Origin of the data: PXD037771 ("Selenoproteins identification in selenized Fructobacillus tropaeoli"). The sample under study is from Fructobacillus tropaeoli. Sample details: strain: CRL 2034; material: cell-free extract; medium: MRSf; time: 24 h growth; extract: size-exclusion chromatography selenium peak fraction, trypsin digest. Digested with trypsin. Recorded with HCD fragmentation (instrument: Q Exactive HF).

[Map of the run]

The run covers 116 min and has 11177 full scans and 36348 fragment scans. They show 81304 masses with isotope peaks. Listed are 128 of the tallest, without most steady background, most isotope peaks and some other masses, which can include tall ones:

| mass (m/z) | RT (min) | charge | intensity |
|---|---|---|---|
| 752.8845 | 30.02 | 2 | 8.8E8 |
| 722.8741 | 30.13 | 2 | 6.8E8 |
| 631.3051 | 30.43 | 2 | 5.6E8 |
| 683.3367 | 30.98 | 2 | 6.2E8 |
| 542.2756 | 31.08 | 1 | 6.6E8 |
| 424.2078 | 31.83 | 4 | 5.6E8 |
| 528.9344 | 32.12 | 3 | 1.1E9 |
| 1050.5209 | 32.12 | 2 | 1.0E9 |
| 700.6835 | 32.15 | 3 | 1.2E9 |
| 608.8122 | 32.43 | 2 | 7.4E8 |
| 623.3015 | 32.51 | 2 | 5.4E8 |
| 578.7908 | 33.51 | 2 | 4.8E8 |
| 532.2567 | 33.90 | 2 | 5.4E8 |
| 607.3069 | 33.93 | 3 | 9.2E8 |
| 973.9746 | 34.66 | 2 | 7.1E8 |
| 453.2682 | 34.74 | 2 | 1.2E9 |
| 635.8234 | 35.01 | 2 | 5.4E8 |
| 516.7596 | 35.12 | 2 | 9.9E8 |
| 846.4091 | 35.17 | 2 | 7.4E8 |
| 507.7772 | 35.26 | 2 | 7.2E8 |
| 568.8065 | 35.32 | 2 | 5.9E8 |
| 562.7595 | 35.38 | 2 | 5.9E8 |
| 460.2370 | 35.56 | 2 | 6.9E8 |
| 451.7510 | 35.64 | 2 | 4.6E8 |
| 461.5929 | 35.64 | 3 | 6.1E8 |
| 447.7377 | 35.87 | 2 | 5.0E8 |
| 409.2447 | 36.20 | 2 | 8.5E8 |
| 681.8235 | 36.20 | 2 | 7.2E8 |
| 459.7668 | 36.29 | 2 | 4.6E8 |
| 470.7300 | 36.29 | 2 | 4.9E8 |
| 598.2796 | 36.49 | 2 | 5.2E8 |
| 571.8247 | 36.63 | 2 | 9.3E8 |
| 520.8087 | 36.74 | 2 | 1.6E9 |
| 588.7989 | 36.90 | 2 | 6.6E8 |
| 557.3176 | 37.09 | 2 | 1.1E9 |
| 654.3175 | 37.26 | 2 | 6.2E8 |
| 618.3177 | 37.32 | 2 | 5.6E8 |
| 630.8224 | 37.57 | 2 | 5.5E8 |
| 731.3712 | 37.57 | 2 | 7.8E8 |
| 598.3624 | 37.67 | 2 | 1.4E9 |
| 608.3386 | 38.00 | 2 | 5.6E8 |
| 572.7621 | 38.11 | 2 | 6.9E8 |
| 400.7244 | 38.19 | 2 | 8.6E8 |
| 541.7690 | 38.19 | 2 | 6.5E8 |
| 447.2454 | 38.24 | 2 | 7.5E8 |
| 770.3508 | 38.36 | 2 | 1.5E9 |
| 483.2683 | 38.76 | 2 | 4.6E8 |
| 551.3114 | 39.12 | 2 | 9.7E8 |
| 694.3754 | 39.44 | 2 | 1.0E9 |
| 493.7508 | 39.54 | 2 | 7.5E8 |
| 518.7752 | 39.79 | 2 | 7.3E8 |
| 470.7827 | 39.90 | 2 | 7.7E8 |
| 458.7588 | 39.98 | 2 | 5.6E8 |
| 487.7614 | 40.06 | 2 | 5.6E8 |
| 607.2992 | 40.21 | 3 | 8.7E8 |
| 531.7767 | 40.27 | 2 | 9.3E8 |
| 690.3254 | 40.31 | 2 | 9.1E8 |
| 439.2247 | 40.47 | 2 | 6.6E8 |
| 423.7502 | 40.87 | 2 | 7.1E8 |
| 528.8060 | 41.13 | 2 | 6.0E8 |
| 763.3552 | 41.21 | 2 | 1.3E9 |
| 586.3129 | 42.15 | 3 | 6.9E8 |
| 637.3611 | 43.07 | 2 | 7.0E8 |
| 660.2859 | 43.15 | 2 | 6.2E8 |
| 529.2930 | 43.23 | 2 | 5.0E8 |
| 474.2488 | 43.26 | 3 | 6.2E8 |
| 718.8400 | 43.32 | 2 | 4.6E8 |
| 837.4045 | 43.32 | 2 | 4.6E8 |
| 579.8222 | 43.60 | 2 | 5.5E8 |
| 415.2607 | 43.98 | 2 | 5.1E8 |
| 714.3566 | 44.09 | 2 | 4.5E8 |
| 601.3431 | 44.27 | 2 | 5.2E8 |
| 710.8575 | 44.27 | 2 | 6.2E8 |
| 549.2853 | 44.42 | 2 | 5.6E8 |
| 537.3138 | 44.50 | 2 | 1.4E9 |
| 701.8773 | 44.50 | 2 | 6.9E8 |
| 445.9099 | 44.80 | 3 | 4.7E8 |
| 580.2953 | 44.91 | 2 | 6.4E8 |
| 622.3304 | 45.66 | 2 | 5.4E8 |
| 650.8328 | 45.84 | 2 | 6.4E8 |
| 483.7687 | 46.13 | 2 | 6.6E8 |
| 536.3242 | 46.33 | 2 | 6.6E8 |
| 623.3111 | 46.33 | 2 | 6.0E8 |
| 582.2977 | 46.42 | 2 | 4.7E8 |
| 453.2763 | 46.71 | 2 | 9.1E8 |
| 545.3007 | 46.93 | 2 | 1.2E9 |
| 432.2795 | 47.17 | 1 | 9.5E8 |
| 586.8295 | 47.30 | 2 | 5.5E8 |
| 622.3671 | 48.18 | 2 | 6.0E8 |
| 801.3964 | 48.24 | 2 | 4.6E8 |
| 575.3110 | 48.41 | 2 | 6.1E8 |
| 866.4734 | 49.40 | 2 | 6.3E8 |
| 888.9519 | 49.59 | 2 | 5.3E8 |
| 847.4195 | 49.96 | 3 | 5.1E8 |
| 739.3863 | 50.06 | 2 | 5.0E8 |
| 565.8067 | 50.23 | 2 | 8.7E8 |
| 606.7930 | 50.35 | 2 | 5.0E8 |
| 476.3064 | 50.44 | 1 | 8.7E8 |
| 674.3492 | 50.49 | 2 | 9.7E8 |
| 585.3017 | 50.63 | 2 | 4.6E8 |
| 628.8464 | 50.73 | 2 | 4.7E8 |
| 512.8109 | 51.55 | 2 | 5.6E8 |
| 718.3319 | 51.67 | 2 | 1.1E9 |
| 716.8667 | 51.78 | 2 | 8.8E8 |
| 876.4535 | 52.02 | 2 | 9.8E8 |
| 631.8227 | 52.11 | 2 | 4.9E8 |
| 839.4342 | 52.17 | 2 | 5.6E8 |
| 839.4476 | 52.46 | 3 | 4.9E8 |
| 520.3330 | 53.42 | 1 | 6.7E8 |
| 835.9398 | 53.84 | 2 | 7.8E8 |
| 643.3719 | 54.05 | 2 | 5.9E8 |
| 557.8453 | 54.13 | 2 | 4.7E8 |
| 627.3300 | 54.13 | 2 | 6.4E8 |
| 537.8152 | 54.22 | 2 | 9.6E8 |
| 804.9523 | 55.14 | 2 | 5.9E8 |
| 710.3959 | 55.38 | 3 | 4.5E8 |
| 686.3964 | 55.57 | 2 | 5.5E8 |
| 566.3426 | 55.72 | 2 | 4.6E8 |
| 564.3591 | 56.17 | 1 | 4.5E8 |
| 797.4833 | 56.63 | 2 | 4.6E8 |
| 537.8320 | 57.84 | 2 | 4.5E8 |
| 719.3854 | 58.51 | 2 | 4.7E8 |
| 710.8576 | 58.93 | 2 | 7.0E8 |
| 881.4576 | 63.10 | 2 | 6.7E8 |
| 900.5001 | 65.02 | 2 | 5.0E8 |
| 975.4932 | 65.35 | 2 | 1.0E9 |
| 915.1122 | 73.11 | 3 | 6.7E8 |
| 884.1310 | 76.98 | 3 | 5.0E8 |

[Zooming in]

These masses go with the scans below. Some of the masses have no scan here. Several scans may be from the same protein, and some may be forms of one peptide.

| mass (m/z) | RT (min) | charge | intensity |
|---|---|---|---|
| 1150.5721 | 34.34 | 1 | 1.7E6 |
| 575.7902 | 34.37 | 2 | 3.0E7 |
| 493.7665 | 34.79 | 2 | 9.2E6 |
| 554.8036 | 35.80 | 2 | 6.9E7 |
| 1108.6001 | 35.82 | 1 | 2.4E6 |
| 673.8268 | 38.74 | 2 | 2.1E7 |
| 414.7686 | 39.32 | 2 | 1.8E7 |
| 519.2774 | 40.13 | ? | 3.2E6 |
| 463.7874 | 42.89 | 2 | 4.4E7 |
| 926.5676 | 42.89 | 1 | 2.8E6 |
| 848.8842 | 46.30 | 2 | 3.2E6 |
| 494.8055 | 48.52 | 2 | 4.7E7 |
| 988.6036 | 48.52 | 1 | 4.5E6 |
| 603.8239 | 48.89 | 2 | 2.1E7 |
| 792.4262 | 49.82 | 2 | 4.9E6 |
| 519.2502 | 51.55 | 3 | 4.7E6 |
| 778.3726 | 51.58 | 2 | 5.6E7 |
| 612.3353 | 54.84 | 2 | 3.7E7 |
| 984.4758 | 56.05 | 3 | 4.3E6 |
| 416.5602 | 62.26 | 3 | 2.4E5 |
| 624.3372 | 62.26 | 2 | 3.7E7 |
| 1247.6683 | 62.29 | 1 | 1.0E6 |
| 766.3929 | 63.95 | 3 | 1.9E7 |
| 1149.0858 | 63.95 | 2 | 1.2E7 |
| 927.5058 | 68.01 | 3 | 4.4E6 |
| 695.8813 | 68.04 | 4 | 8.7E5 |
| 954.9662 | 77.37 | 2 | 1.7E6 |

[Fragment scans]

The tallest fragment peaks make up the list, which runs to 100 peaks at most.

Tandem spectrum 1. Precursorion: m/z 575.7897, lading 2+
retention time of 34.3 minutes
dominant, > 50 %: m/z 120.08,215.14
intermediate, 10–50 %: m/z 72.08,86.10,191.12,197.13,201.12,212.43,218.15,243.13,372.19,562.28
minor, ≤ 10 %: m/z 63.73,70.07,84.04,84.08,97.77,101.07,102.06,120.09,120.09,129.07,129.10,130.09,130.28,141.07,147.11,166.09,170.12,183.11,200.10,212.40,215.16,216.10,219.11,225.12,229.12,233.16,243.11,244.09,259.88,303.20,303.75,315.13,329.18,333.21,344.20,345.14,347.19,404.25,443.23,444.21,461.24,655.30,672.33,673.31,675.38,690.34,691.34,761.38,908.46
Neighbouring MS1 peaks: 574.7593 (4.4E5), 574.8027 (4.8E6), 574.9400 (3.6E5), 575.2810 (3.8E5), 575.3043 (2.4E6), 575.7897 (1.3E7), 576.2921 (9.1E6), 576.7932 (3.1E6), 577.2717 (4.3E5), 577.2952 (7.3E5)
Proposed peptide: ELFAQTNEAK
How sure: 0.99
From: UvrABC system protein A (uvrA, A0ABN9YX64)
Peak labels:
147.11: y1 +K
218.15: y2 +A
347.19: y3 +E
562.28: y5 +TN
761.38: y7 +AQ
243.13: b2 +EL
461.24: b4 +FA
690.34: b6 +QT
129.10: y1-H2O
130.09: y1-NH3
201.12: y2-NH3
329.18: y3-H2O
444.21: y4-NH3
225.12: b2-H2O
372.19: b3-H2O
443.23: b4-H2O
672.33: b6-H2O
673.31: b6-NH3
102.06: a1
215.14: a2
191.12: int(FA-CO)
200.10: int(AQ)
216.10: int(TN)
219.11: int(FA)
244.09: int(NE)
315.13: int(NEA)
345.14: int(TNE)
84.04: imm(E-H2O)
84.08: imm(K-NH3)
86.10: imm(L/I)
101.07: imm(Q)
120.08: imm(F)

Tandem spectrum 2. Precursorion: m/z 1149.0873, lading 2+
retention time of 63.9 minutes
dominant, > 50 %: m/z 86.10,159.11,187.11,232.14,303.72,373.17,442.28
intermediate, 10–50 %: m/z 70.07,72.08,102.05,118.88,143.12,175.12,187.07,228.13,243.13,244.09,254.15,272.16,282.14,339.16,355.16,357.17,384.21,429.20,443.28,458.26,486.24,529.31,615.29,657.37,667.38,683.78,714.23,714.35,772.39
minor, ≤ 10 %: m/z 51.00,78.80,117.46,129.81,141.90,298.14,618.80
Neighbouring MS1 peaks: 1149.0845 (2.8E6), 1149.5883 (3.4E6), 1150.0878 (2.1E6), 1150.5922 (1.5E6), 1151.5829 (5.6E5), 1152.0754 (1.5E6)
Proposed peptide: SVEGIENLEQVVDIDQSPIGR
How sure: 0.90
From: UvrABC system protein A (uvrA, A0ABN9YX64)
Peak labels:
175.12: y1 +R
232.14: y2 +G
442.28: y4 +PI
529.31: y5 +S
657.37: y6 +Q
772.39: y7 +D
187.11: b2 +SV
373.17: b4 +EG
615.29: b6 +IE
298.14: b3-H2O
355.16: b4-H2O
159.11: a2
187.07: int(EG)
228.13: int(NL)
243.13: int(IE)
244.09: int(EN)
339.16: int(IEN-H2O)
357.17: int(IEN)
429.20: int(EGIE)
70.07: imm(P)
72.08: imm(V)
86.10: imm(L/I)
102.05: imm(E)

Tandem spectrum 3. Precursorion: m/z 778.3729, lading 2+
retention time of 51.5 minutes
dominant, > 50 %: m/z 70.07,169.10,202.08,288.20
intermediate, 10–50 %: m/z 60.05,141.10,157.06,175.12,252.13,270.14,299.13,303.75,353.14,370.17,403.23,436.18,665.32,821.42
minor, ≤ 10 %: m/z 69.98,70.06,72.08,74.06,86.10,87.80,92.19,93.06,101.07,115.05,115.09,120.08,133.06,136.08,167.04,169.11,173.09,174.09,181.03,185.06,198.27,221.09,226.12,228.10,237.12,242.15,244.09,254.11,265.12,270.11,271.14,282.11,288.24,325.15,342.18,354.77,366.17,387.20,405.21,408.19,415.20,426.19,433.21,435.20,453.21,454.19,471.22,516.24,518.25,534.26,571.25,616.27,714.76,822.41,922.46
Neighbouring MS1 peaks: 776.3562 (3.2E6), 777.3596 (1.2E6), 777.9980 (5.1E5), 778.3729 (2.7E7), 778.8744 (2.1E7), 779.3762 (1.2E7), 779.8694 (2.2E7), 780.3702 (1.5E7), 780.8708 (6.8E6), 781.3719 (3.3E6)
Proposed peptide: SNPATYTGVFDDIR
How sure: 0.99
From: UvrABC system protein A (uvrA, A0ABN9YX64)
Peak labels:
175.12: y1 +R
288.20: y2 +I
403.23: y3 +D
518.25: y4 +D
665.32: y5 +F
821.42: y7 +GV
922.46: y8 +T
202.08: b2 +SN
299.13: b3 +P
370.17: b4 +A
471.22: b5 +T
534.26: y9-H2O++
185.06: b2-NH3
282.11: b3-NH3
353.14: b4-NH3
453.21: b5-H2O
454.19: b5-NH3
616.27: b6-H2O
60.05: a1
174.09: a2
271.14: a3
342.18: a4
141.10: int(PA-CO)
169.10: int(PA)
173.09: int(AT)
237.12: int(TY-CO)
252.13: int(PAT-H2O)
265.12: int(TY)
270.14: int(PAT)
405.21: int(TGVF)
433.21: int(PATY)
70.07: imm(P)
72.08: imm(V)
74.06: imm(T)
86.10: imm(L/I)
120.08: imm(F)
136.08: imm(Y)

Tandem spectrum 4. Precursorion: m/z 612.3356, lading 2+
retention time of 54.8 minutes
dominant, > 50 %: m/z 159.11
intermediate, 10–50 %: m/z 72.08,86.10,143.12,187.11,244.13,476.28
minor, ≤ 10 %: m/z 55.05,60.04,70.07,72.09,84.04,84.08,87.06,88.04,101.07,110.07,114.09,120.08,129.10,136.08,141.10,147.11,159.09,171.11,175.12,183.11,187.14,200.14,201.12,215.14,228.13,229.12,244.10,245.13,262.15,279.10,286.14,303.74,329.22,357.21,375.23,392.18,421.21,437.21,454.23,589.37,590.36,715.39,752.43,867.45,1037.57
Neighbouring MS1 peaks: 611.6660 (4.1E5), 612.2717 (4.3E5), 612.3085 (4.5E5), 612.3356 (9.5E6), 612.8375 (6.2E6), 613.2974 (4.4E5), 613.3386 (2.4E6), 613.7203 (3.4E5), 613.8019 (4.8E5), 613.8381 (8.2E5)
Proposed peptide: SVGLDYLTLSR
How sure: 0.99
From: UvrABC system protein A (uvrA, A0ABN9YX64)
Peak labels:
175.12: y1 +R
262.15: y2 +S
375.23: y3 +L
476.28: y4 +T
589.37: y5 +L
752.43: y6 +Y
867.45: y7 +D
1037.57: y9 +GL
187.11: b2 +SV
244.13: b3 +G
357.21: b4 +L
454.23: b5-H2O
60.04: a1
159.11: a2
329.22: a4
143.12: int(GL-CO)
171.11: int(GL)
183.11: int(LS-H2O)
187.14: int(LT-CO)
201.12: int(LS)
215.14: int(LT)
229.12: int(LD)
279.10: int(DY)
286.14: int(GLD)
392.18: int(LDY)
72.08: imm(V)
86.10: imm(L/I)
88.04: imm(D)
136.08: imm(Y)
245.13: b3 13C

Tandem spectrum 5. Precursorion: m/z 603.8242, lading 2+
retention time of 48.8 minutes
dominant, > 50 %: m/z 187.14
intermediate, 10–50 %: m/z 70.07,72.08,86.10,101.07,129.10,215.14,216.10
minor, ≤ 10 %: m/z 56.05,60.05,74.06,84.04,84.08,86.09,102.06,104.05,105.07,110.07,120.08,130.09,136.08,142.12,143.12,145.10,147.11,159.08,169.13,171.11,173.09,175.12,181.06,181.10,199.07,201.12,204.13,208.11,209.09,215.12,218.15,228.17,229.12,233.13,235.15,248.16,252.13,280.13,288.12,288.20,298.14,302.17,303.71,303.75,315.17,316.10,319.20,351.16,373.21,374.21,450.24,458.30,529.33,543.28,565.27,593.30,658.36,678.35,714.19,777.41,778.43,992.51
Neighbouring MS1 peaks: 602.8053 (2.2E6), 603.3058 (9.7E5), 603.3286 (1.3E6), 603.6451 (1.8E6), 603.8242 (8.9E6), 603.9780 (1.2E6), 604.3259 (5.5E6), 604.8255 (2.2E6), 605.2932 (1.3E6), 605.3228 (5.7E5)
Proposed peptide: TISQVLDMTAK
How sure: 0.99
From: UvrABC system protein A (uvrA, A0ABN9YX64)
Peak labels:
147.11: y1 +K
218.15: y2 +A
319.20: y3 +T
450.24: y4 +M
565.27: y5 +D
678.35: y6 +L
777.41: y7 +V
992.51: y9 +SQ
215.14: b2 +TI
302.17: b3 +S
129.10: y1-H2O
130.09: y1-NH3
201.12: y2-NH3
74.06: a1
187.14: a2
145.10: int(TA-CO)
173.09: int(TA)
216.10: int(SQ)
229.12: int(LD)
315.17: int(SQV)
60.05: imm(S)
72.08: imm(V)
84.04: imm(Q-NH3)
84.08: imm(K-NH3)
86.10: imm(L/I)
101.07: imm(Q)
104.05: imm(M)

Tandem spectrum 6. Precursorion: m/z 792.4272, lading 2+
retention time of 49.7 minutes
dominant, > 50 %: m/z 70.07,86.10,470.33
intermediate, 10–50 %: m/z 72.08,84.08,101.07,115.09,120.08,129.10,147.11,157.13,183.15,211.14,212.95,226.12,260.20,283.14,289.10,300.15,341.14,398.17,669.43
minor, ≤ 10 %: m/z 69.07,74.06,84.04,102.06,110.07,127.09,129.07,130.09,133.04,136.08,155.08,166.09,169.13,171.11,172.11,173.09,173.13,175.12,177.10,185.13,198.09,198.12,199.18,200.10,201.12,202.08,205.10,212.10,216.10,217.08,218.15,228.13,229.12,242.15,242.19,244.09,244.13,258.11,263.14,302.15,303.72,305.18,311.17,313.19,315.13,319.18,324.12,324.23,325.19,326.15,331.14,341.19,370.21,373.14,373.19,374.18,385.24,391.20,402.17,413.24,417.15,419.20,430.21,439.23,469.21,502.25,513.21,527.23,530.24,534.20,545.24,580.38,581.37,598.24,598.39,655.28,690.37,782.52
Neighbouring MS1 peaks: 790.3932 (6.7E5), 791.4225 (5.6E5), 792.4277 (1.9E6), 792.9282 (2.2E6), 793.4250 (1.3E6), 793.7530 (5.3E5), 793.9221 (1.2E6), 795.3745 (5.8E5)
Proposed peptide: FGPQDQEIAQPILK
How sure: 0.99
From: UvrABC system protein A (uvrA, A0ABN9YX64)
Peak labels:
147.11: y1 +K
260.20: y2 +L
470.33: y4 +PI
598.39: y5 +Q
669.43: y6 +A
782.52: y7 +I
690.37: y12++
205.10: b2 +FG
302.15: b3 +P
430.21: b4 +Q
545.24: b5 +D
129.10: y1-H2O
130.09: y1-NH3
242.19: y2-H2O
581.37: y5-NH3
527.23: b5-H2O
655.28: b6-H2O
177.10: a2
283.14: int(GPQ)
313.19: int(IAQ)
324.23: int(PIL)
341.14: int(PQD)
373.14: int(DQE)
398.17: int(GPQD)
469.21: int(PQDQ)
598.24: int(PQDQE)
70.07: imm(P)
84.04: imm(E-H2O)
84.08: imm(K-NH3)
86.10: imm(L/I)
101.07: imm(Q)
102.06: imm(E)
120.08: imm(F)

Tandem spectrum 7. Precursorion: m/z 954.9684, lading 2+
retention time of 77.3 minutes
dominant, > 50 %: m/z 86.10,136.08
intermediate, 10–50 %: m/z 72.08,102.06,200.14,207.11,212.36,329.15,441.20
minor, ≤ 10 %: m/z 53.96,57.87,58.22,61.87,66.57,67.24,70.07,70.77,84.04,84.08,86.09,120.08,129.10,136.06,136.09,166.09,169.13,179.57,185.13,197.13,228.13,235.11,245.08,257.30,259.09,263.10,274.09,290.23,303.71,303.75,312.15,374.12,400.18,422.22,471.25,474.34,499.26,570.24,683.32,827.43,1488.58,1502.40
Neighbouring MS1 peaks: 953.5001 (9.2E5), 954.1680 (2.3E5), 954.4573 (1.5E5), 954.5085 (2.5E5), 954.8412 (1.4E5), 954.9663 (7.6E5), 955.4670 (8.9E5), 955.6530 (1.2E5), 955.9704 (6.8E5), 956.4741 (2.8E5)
Proposed peptide: NIGDVTNLPVDEELAYF
How sure: 0.55
From: UvrABC system protein A (uvrA, A0ABN9YX64), if the peptide is right
Peak labels:
166.09: y1 +F
329.15: y2 +Y
228.13: b2 +NI
400.18: b4 +GD
499.26: b5 +V
827.43: b8 +TNL
200.14: a2
471.25: a5
169.13: int(PV-CO)
185.13: int(LA)
197.13: int(PV)
207.11: int(AY-CO)
235.11: int(AY)
245.08: int(DE)
259.09: int(EE)
312.15: int(PVD)
374.12: int(DEE)
441.20: int(PVDE)
570.24: int(PVDEE)
683.32: int(PVDEEL)
70.07: imm(P)
72.08: imm(V)
84.04: imm(E-H2O)
86.10: imm(L/I)
102.06: imm(E)
120.08: imm(F)
136.08: imm(Y)

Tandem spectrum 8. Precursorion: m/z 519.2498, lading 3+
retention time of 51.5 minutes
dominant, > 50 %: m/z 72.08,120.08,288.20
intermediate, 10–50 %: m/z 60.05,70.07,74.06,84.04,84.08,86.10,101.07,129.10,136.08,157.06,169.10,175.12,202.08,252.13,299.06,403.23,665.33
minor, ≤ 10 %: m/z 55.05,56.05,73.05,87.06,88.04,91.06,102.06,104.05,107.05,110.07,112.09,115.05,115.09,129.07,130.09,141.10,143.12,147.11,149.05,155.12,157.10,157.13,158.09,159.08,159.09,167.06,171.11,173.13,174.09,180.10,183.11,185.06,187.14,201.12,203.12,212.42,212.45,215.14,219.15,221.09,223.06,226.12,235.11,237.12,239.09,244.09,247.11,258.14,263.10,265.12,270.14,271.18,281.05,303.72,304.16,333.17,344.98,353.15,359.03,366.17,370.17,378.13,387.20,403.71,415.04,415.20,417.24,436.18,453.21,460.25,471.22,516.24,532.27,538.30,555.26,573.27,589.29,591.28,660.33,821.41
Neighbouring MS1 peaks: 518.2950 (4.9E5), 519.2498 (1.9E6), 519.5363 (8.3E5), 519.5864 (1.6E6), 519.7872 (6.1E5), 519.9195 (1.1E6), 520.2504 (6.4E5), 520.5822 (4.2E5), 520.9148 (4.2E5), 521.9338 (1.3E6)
Same neutral mass as scan 3, in a different charge state and at about the same time. Shared peaks include scan 3's b2, b4, b5, y1, y2, y3, y5 and y7.
Proposed peptide: SNPATYTGVFDDIR
How sure: 0.99
From: UvrABC system protein A (uvrA, A0ABN9YX64)
Peak labels:
175.12: y1 +R
288.20: y2 +I
403.23: y3 +D
665.33: y5 +FD
333.17: y5++
821.41: y7 +GV
202.08: b2 +SN
370.17: b4 +PA
471.22: b5 +T
158.09: y1-NH3
271.18: y2-NH3
185.06: b2-NH3
353.15: b4-NH3
453.21: b5-H2O
60.05: a1
174.09: a2
129.10: int(GV-CO)
141.10: int(PA-CO)
157.10: int(GV)
159.08: int(TG)
169.10: int(PA)
235.11: int(FD-CO)
237.12: int(TY-CO)
247.11: int(TY-H2O)
252.13: int(PAT-H2O)
258.14: int(TGV)
263.10: int(FD)
265.12: int(TY)
270.14: int(PAT)
304.16: int(GVF)
378.13: int(FDD)
591.28: int(PATYTG)
70.07: imm(P)
72.08: imm(V)
74.06: imm(T)
86.10: imm(L/I)
87.06: imm(N)
88.04: imm(D)
112.09: imm(R-NH3)
120.08: imm(F)
136.08: imm(Y)

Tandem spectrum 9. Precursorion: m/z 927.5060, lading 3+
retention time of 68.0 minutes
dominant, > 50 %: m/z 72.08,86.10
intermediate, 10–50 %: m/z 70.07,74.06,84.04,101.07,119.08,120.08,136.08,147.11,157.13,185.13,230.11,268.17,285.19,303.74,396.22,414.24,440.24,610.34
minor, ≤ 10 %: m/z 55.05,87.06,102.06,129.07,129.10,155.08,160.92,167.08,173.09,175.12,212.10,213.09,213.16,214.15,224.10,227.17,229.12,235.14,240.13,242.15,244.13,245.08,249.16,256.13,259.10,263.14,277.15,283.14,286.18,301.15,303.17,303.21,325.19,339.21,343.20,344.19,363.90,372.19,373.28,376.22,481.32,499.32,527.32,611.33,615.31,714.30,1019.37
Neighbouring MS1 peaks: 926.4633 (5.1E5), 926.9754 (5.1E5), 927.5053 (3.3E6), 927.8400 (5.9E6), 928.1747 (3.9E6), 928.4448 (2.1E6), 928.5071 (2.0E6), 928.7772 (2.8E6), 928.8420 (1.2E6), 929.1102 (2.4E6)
Proposed peptide: LATQIGSNLSGVLYVLDEPSIGLHQR
How sure: 0.90
From: UvrABC system protein A (uvrA, A0ABN9YX64)
Peak labels:
175.12: y1 +R
440.24: y3 +HQ
610.34: y5 +GL
185.13: b2 +LA
286.18: b3 +T
414.24: b4 +Q
527.32: b5 +I
268.17: b3-H2O
396.22: b4-H2O
157.13: a2
499.32: a5
155.08: int(AT-H2O)
173.09: int(AT)
212.10: int(TQ-H2O)
213.16: int(VL)
214.15: int(QI-CO)
229.12: int(LD)
230.11: int(TQ)
235.14: int(YV-CO)
242.15: int(QI)
244.13: int(SGV)
245.08: int(DE)
249.16: int(LY-CO)
259.10: int(GSN)
263.14: int(YV)
277.15: int(LY)
283.14: int(ATQ-H2O)
301.15: int(ATQ)
325.19: int(TQI-H2O)
343.20: int(TQI)
372.19: int(IGSN)
376.22: int(VLY)
70.07: imm(P)
72.08: imm(V)
74.06: imm(T)
84.04: imm(E-H2O)
86.10: imm(L/I)
87.06: imm(N)
101.07: imm(Q)
102.06: imm(E)
136.08: imm(Y)

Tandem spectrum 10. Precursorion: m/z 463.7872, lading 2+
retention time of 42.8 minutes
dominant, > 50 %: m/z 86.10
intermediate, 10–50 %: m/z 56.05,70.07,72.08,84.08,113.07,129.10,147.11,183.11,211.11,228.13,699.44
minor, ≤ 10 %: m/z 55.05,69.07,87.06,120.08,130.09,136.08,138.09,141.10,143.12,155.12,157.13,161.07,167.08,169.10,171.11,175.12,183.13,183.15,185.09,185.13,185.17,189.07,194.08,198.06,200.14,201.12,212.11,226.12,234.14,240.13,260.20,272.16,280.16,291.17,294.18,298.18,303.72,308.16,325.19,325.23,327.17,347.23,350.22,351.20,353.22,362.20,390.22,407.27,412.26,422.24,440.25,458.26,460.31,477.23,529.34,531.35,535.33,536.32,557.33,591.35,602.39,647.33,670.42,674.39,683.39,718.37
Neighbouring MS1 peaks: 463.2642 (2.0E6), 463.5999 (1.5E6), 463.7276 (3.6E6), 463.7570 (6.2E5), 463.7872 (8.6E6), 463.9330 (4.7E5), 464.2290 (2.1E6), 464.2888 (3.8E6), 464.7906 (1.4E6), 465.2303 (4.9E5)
Proposed peptide: LNPAALSIK
How sure: 0.99
From: UvrABC system protein A (uvrA, A0ABN9YX64)
Peak labels:
147.11: y1 +K
260.20: y2 +I
347.23: y3 +S
460.31: y4 +L
531.35: y5 +A
602.39: y6 +A
699.44: y7 +P
350.22: y7++
228.13: b2 +LN
325.19: b3 +P
129.10: y1-H2O
130.09: y1-NH3
211.11: b2-NH3
308.16: b3-NH3
200.14: a2
141.10: int(PA-CO)
157.13: int(AL-CO)
169.10: int(PA)
183.11: int(LS-H2O)
185.13: int(AL)
201.12: int(LS)
240.13: int(PAA)
272.16: int(ALS)
353.22: int(PAAL)
440.25: int(PAALS)
70.07: imm(P)
84.08: imm(K-NH3)
86.10: imm(L/I)
87.06: imm(N)
212.11: b2-NH3 13C
Probably mixed in: KTDLVIAGIDAGSK (3+, m/z 463.26): y2 234.14, y3 291.17, y4 362.20, b4 458.26, y5 477.23, b5 557.33, y7 647.33, y8 718.37

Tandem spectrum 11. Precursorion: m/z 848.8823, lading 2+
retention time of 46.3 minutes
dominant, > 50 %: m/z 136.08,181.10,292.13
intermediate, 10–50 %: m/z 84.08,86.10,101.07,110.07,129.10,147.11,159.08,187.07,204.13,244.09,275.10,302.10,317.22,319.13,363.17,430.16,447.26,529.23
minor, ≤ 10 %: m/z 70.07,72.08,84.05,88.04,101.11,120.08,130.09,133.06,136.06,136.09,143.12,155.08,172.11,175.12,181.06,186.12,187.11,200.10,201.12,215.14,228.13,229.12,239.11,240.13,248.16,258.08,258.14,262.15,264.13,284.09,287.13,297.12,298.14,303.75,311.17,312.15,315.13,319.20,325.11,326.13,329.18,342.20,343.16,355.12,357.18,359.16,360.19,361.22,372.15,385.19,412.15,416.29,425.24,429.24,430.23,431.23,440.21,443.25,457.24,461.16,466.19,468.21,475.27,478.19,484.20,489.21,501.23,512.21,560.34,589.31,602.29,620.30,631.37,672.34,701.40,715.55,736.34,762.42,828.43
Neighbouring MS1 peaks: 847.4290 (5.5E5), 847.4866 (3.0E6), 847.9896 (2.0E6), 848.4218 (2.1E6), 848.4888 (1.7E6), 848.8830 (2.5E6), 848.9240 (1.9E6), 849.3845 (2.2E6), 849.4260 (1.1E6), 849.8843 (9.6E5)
Proposed peptide: DADQVFEGVM[Oxidation]NNVSR
How sure: 0.99
From: UvrABC system protein A (uvrA, A0ABN9YX64)
Peak labels:
175.12: y1 +R
262.15: y2 +S
361.22: y3 +V
475.27: y4 +N
589.31: y5 +N
736.34: y6 +M[Oxidation]
187.07: b2 +DA
302.10: b3 +D
430.16: b4 +Q
529.23: b5 +V
672.34: y6-CH4SO
828.43: y8-CH4SO
284.09: b3-H2O
412.15: b4-H2O
512.21: b5-NH3
88.04: a1
159.08: a2
501.23: a5
72.08: imm(V)
84.05: imm(E-H2O)
101.07: imm(Q)
120.08: imm(F)
Probably mixed in: YQADGISAQMALQATK (2+, m/z 848.42): y1 147.11, y2 248.16, b2 292.13, y3 319.20, b3 363.17, y4 447.26, y5 560.34, y6 631.37, y7 762.42

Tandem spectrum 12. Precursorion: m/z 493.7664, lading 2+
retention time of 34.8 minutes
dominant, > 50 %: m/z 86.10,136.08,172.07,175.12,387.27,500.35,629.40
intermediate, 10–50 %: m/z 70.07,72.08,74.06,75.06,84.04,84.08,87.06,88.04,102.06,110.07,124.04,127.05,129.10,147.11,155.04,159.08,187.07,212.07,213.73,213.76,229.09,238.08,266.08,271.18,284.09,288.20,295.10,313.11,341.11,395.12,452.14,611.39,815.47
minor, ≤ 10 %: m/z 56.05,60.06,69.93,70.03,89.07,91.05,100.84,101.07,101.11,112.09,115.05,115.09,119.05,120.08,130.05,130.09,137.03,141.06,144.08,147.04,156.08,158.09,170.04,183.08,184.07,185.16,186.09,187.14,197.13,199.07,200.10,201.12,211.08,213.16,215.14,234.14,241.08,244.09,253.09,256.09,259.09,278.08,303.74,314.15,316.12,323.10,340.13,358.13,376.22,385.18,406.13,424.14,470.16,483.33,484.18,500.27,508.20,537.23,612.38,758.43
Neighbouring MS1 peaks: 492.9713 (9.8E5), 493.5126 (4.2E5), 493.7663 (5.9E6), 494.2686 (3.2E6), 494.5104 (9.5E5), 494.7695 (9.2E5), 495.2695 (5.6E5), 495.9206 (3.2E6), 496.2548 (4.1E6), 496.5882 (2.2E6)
Proposed peptide: GNGEEIVIR
How sure: 0.99
From: UvrABC system protein A (uvrA, A0ABN9YX64)
Peak labels:
175.12: y1 +R
288.20: y2 +I
387.27: y3 +V
500.35: y4 +I
629.40: y5 +E
758.43: y6 +E
815.47: y7 +G
172.07: b2 +GN
229.09: b3 +G
358.13: b4 +E
158.09: y1-NH3
271.18: y2-NH3
483.33: y4-NH3
155.04: b2-NH3
211.08: b3-H2O
212.07: b3-NH3
340.13: b4-H2O
341.11: b4-NH3
144.08: a2
159.08: int(GE-CO)
185.16: int(IV-CO)
187.07: int(GE)
213.16: int(IV)
241.08: int(EE-H2O)
259.09: int(EE)
316.12: int(GEE)
72.08: imm(V)
84.04: imm(E-H2O)
86.10: imm(L/I)
87.06: imm(N)
102.06: imm(E)
112.09: imm(R-NH3)

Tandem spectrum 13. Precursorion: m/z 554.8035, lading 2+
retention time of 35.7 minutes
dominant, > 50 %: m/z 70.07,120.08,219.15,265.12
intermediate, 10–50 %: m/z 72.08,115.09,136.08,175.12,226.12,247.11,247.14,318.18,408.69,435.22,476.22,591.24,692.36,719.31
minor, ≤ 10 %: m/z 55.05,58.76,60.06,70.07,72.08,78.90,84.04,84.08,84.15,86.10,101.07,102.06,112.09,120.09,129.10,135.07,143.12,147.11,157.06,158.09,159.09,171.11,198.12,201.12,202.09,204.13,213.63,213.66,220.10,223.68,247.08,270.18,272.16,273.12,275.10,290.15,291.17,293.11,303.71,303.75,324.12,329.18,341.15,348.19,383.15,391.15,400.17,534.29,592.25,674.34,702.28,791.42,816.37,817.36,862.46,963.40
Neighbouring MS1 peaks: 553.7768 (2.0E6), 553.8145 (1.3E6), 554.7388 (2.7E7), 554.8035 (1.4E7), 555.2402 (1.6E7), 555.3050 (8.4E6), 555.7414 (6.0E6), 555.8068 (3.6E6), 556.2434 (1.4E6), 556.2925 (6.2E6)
Proposed peptide: FVAVTGVSGSGK
How sure: 0.99
From: UvrABC system protein A (uvrA, A0ABN9YX64)
Peak labels:
147.11: y1 +K
204.13: y2 +G
291.17: y3 +S
348.19: y4 +G
435.22: y5 +S
534.29: y6 +V
692.36: y8 +TG
791.42: y9 +V
862.46: y10 +A
247.14: b2 +FV
318.18: b3 +A
129.10: y1-H2O
674.34: y8-H2O
219.15: a2
270.18: int(VAV)
272.16: int(AVT)
329.18: int(AVTG)
72.08: imm(V)
84.08: imm(K-NH3)
120.08: imm(F)

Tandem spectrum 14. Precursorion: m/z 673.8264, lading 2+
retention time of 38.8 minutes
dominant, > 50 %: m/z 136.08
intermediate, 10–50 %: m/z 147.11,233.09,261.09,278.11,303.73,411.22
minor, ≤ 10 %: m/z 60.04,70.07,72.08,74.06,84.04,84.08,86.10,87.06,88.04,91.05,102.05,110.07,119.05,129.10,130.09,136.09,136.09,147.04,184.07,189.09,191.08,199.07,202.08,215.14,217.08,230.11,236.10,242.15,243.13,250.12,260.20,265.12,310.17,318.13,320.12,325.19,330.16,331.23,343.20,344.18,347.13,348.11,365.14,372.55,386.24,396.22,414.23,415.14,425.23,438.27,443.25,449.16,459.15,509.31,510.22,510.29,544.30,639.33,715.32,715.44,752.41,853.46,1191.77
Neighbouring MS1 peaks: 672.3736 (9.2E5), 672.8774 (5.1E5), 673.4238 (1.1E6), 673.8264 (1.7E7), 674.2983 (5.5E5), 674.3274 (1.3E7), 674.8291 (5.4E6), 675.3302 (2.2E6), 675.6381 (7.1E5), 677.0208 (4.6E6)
Proposed peptide: YNSETLEVTYK
How sure: 0.99
From: UvrABC system protein A (uvrA, A0ABN9YX64)
Peak labels:
147.11: y1 +K
310.17: y2 +Y
411.22: y3 +T
510.29: y4 +V
639.33: y5 +E
752.41: y6 +L
853.46: y7 +T
278.11: b2 +YN
365.14: b3 +S
129.10: y1-H2O
130.09: y1-NH3
261.09: b2-NH3
347.13: b3-H2O
348.11: b3-NH3
250.12: a2
189.09: int(SE-CO)
199.07: int(SE-H2O)
202.08: int(NS)
215.14: int(TL)
217.08: int(SE)
243.13: int(LE)
265.12: int(TY)
318.13: int(SET)
330.16: int(EVT)
344.18: int(ETL)
443.25: int(TLEV)
60.04: imm(S)
72.08: imm(V)
74.06: imm(T)
84.04: imm(E-H2O)
84.08: imm(K-NH3)
86.10: imm(L/I)
87.06: imm(N)
102.05: imm(E)
136.08: imm(Y)

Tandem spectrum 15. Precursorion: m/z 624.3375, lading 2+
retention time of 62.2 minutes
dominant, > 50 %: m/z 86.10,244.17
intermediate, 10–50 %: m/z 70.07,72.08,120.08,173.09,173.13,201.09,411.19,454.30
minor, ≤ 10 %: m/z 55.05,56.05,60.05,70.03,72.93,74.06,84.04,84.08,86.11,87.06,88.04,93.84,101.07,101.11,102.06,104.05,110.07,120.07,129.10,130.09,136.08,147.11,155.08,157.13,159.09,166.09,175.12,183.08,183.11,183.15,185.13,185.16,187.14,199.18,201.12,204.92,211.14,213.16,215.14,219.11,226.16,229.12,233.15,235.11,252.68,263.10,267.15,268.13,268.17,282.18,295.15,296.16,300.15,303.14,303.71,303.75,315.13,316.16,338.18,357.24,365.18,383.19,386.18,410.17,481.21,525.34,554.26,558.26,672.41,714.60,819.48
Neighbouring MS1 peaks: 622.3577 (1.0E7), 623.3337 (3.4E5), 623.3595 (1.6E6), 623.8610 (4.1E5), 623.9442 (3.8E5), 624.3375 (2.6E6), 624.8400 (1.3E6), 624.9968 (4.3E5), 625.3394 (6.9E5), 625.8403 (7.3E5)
Proposed peptide: EALDFFAPIPK
How sure: 0.99
From: UvrABC system protein A (uvrA, A0ABN9YX64)
Peak labels:
147.11: y1 +K
244.17: y2 +P
454.30: y4 +PI
525.34: y5 +A
672.41: y6 +F
819.48: y7 +F
201.09: b2 +EA
129.10: y1-H2O
130.09: y1-NH3
226.16: y2-H2O
183.08: b2-H2O
296.16: b3-H2O
411.19: b4-H2O
558.26: b5-H2O
102.06: a1
173.09: a2
157.13: int(AL-CO)
183.15: int(PI-CO)
185.13: int(AL)
211.14: int(PI)
219.11: int(FA)
229.12: int(LD)
235.11: int(DF-CO)
263.10: int(DF)
267.15: int(FF-CO)
282.18: int(API)
295.15: int(FF)
300.15: int(ALD)
316.16: int(FAP)
410.17: int(DFF)
481.21: int(DFFA)
70.07: imm(P)
84.04: imm(E-H2O)
84.08: imm(K-NH3)
86.10: imm(L/I)
88.04: imm(D)
101.11: imm(K)
120.08: imm(F)

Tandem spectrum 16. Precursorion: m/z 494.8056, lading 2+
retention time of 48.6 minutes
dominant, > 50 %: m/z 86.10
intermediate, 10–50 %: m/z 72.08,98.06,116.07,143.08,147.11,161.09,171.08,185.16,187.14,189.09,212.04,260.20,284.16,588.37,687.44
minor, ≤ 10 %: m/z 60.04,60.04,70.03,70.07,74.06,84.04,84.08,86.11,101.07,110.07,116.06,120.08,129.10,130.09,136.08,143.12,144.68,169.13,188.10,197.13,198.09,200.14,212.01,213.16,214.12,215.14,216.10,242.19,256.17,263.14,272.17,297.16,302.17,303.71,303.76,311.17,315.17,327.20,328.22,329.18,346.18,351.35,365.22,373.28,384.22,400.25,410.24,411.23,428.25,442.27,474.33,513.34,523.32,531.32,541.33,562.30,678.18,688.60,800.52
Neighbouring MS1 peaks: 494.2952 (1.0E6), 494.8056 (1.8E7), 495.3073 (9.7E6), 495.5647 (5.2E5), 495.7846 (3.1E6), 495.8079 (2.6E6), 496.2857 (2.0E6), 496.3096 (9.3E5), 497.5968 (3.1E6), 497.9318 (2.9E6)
Proposed peptide: STLVNTILK
How sure: 0.99
From: UvrABC system protein A (uvrA, A0ABN9YX64)
Peak labels:
147.11: y1 +K
260.20: y2 +L
373.28: y3 +I
474.33: y4 +T
588.37: y5 +N
687.44: y6 +V
800.52: y7 +L
189.09: b2 +ST
302.17: b3 +L
129.10: y1-H2O
130.09: y1-NH3
242.19: y2-H2O
171.08: b2-H2O
284.16: b3-H2O
60.04: a1
161.09: a2
185.16: int(LV-CO)
187.14: int(TL-CO)
188.10: int(NT-CO)
197.13: int(TL-H2O)
198.09: int(NT-H2O)
213.16: int(LV)
214.12: int(VN)
215.14: int(TL)
216.10: int(NT)
297.16: int(VNT-H2O)
311.17: int(NTI-H2O)
315.17: int(VNT)
328.22: int(TIL)
329.18: int(NTI)
428.25: int(TLVN)
442.27: int(NTIL)
72.08: imm(V)
74.06: imm(T)
84.08: imm(K-NH3)
86.10: imm(L/I)

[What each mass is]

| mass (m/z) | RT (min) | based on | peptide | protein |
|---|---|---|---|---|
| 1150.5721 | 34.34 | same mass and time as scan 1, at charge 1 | ELFAQTNEAK | uvrA |
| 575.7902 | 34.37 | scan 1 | ELFAQTNEAK | uvrA |
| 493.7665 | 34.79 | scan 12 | GNGEEIVIR | uvrA |
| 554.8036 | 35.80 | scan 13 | FVAVTGVSGSGK | uvrA |
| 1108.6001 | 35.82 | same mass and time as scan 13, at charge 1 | FVAVTGVSGSGK | uvrA |
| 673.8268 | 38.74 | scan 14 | YNSETLEVTYK | uvrA |
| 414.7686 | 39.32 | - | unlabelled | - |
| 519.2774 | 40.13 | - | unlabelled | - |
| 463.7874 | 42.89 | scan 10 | LNPAALSIK | uvrA |
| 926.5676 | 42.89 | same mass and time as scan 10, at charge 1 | LNPAALSIK | uvrA |
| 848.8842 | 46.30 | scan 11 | DADQVFEGVM[Oxidation]NNVSR | uvrA |
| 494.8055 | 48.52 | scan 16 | STLVNTILK | uvrA |
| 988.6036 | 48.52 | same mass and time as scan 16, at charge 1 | STLVNTILK | uvrA |
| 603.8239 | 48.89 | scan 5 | TISQVLDMTAK | uvrA |
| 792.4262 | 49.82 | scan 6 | FGPQDQEIAQPILK | uvrA |
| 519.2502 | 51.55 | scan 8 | SNPATYTGVFDDIR | uvrA |
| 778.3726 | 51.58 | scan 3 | SNPATYTGVFDDIR | uvrA |
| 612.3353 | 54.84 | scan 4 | SVGLDYLTLSR | uvrA |
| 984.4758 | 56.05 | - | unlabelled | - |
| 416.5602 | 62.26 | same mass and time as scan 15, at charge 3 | EALDFFAPIPK | uvrA |
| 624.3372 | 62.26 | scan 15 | EALDFFAPIPK | uvrA |
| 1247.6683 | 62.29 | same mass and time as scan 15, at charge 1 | EALDFFAPIPK | uvrA |
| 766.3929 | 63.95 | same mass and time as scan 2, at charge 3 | SVEGIENLEQVVDIDQSPIGR | uvrA |
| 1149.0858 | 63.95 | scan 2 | SVEGIENLEQVVDIDQSPIGR | uvrA |
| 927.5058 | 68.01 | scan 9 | LATQIGSNLSGVLYVLDEPSIGLHQR | uvrA |
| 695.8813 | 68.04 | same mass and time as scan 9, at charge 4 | LATQIGSNLSGVLYVLDEPSIGLHQR | uvrA |
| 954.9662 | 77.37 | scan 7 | NIGDVTNLPVDEELAYF (uncertain) | uvrA, if the peptide is right |

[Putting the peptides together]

- Scans 1, 2, 3, 4, 5, 6, 8, 9, 10, 11, 12, 13, 14, 15 and 16: 14 peptides of UvrABC system protein A (uvrA, A0ABN9YX64). These scans cover residues 377-391, 422-430, 456-469, 480-490, 505-530, 615-623, 642-662, 681-701, 705-728, 777-787 and 790-811 of its 962 residues. Scan 7 may belong here too.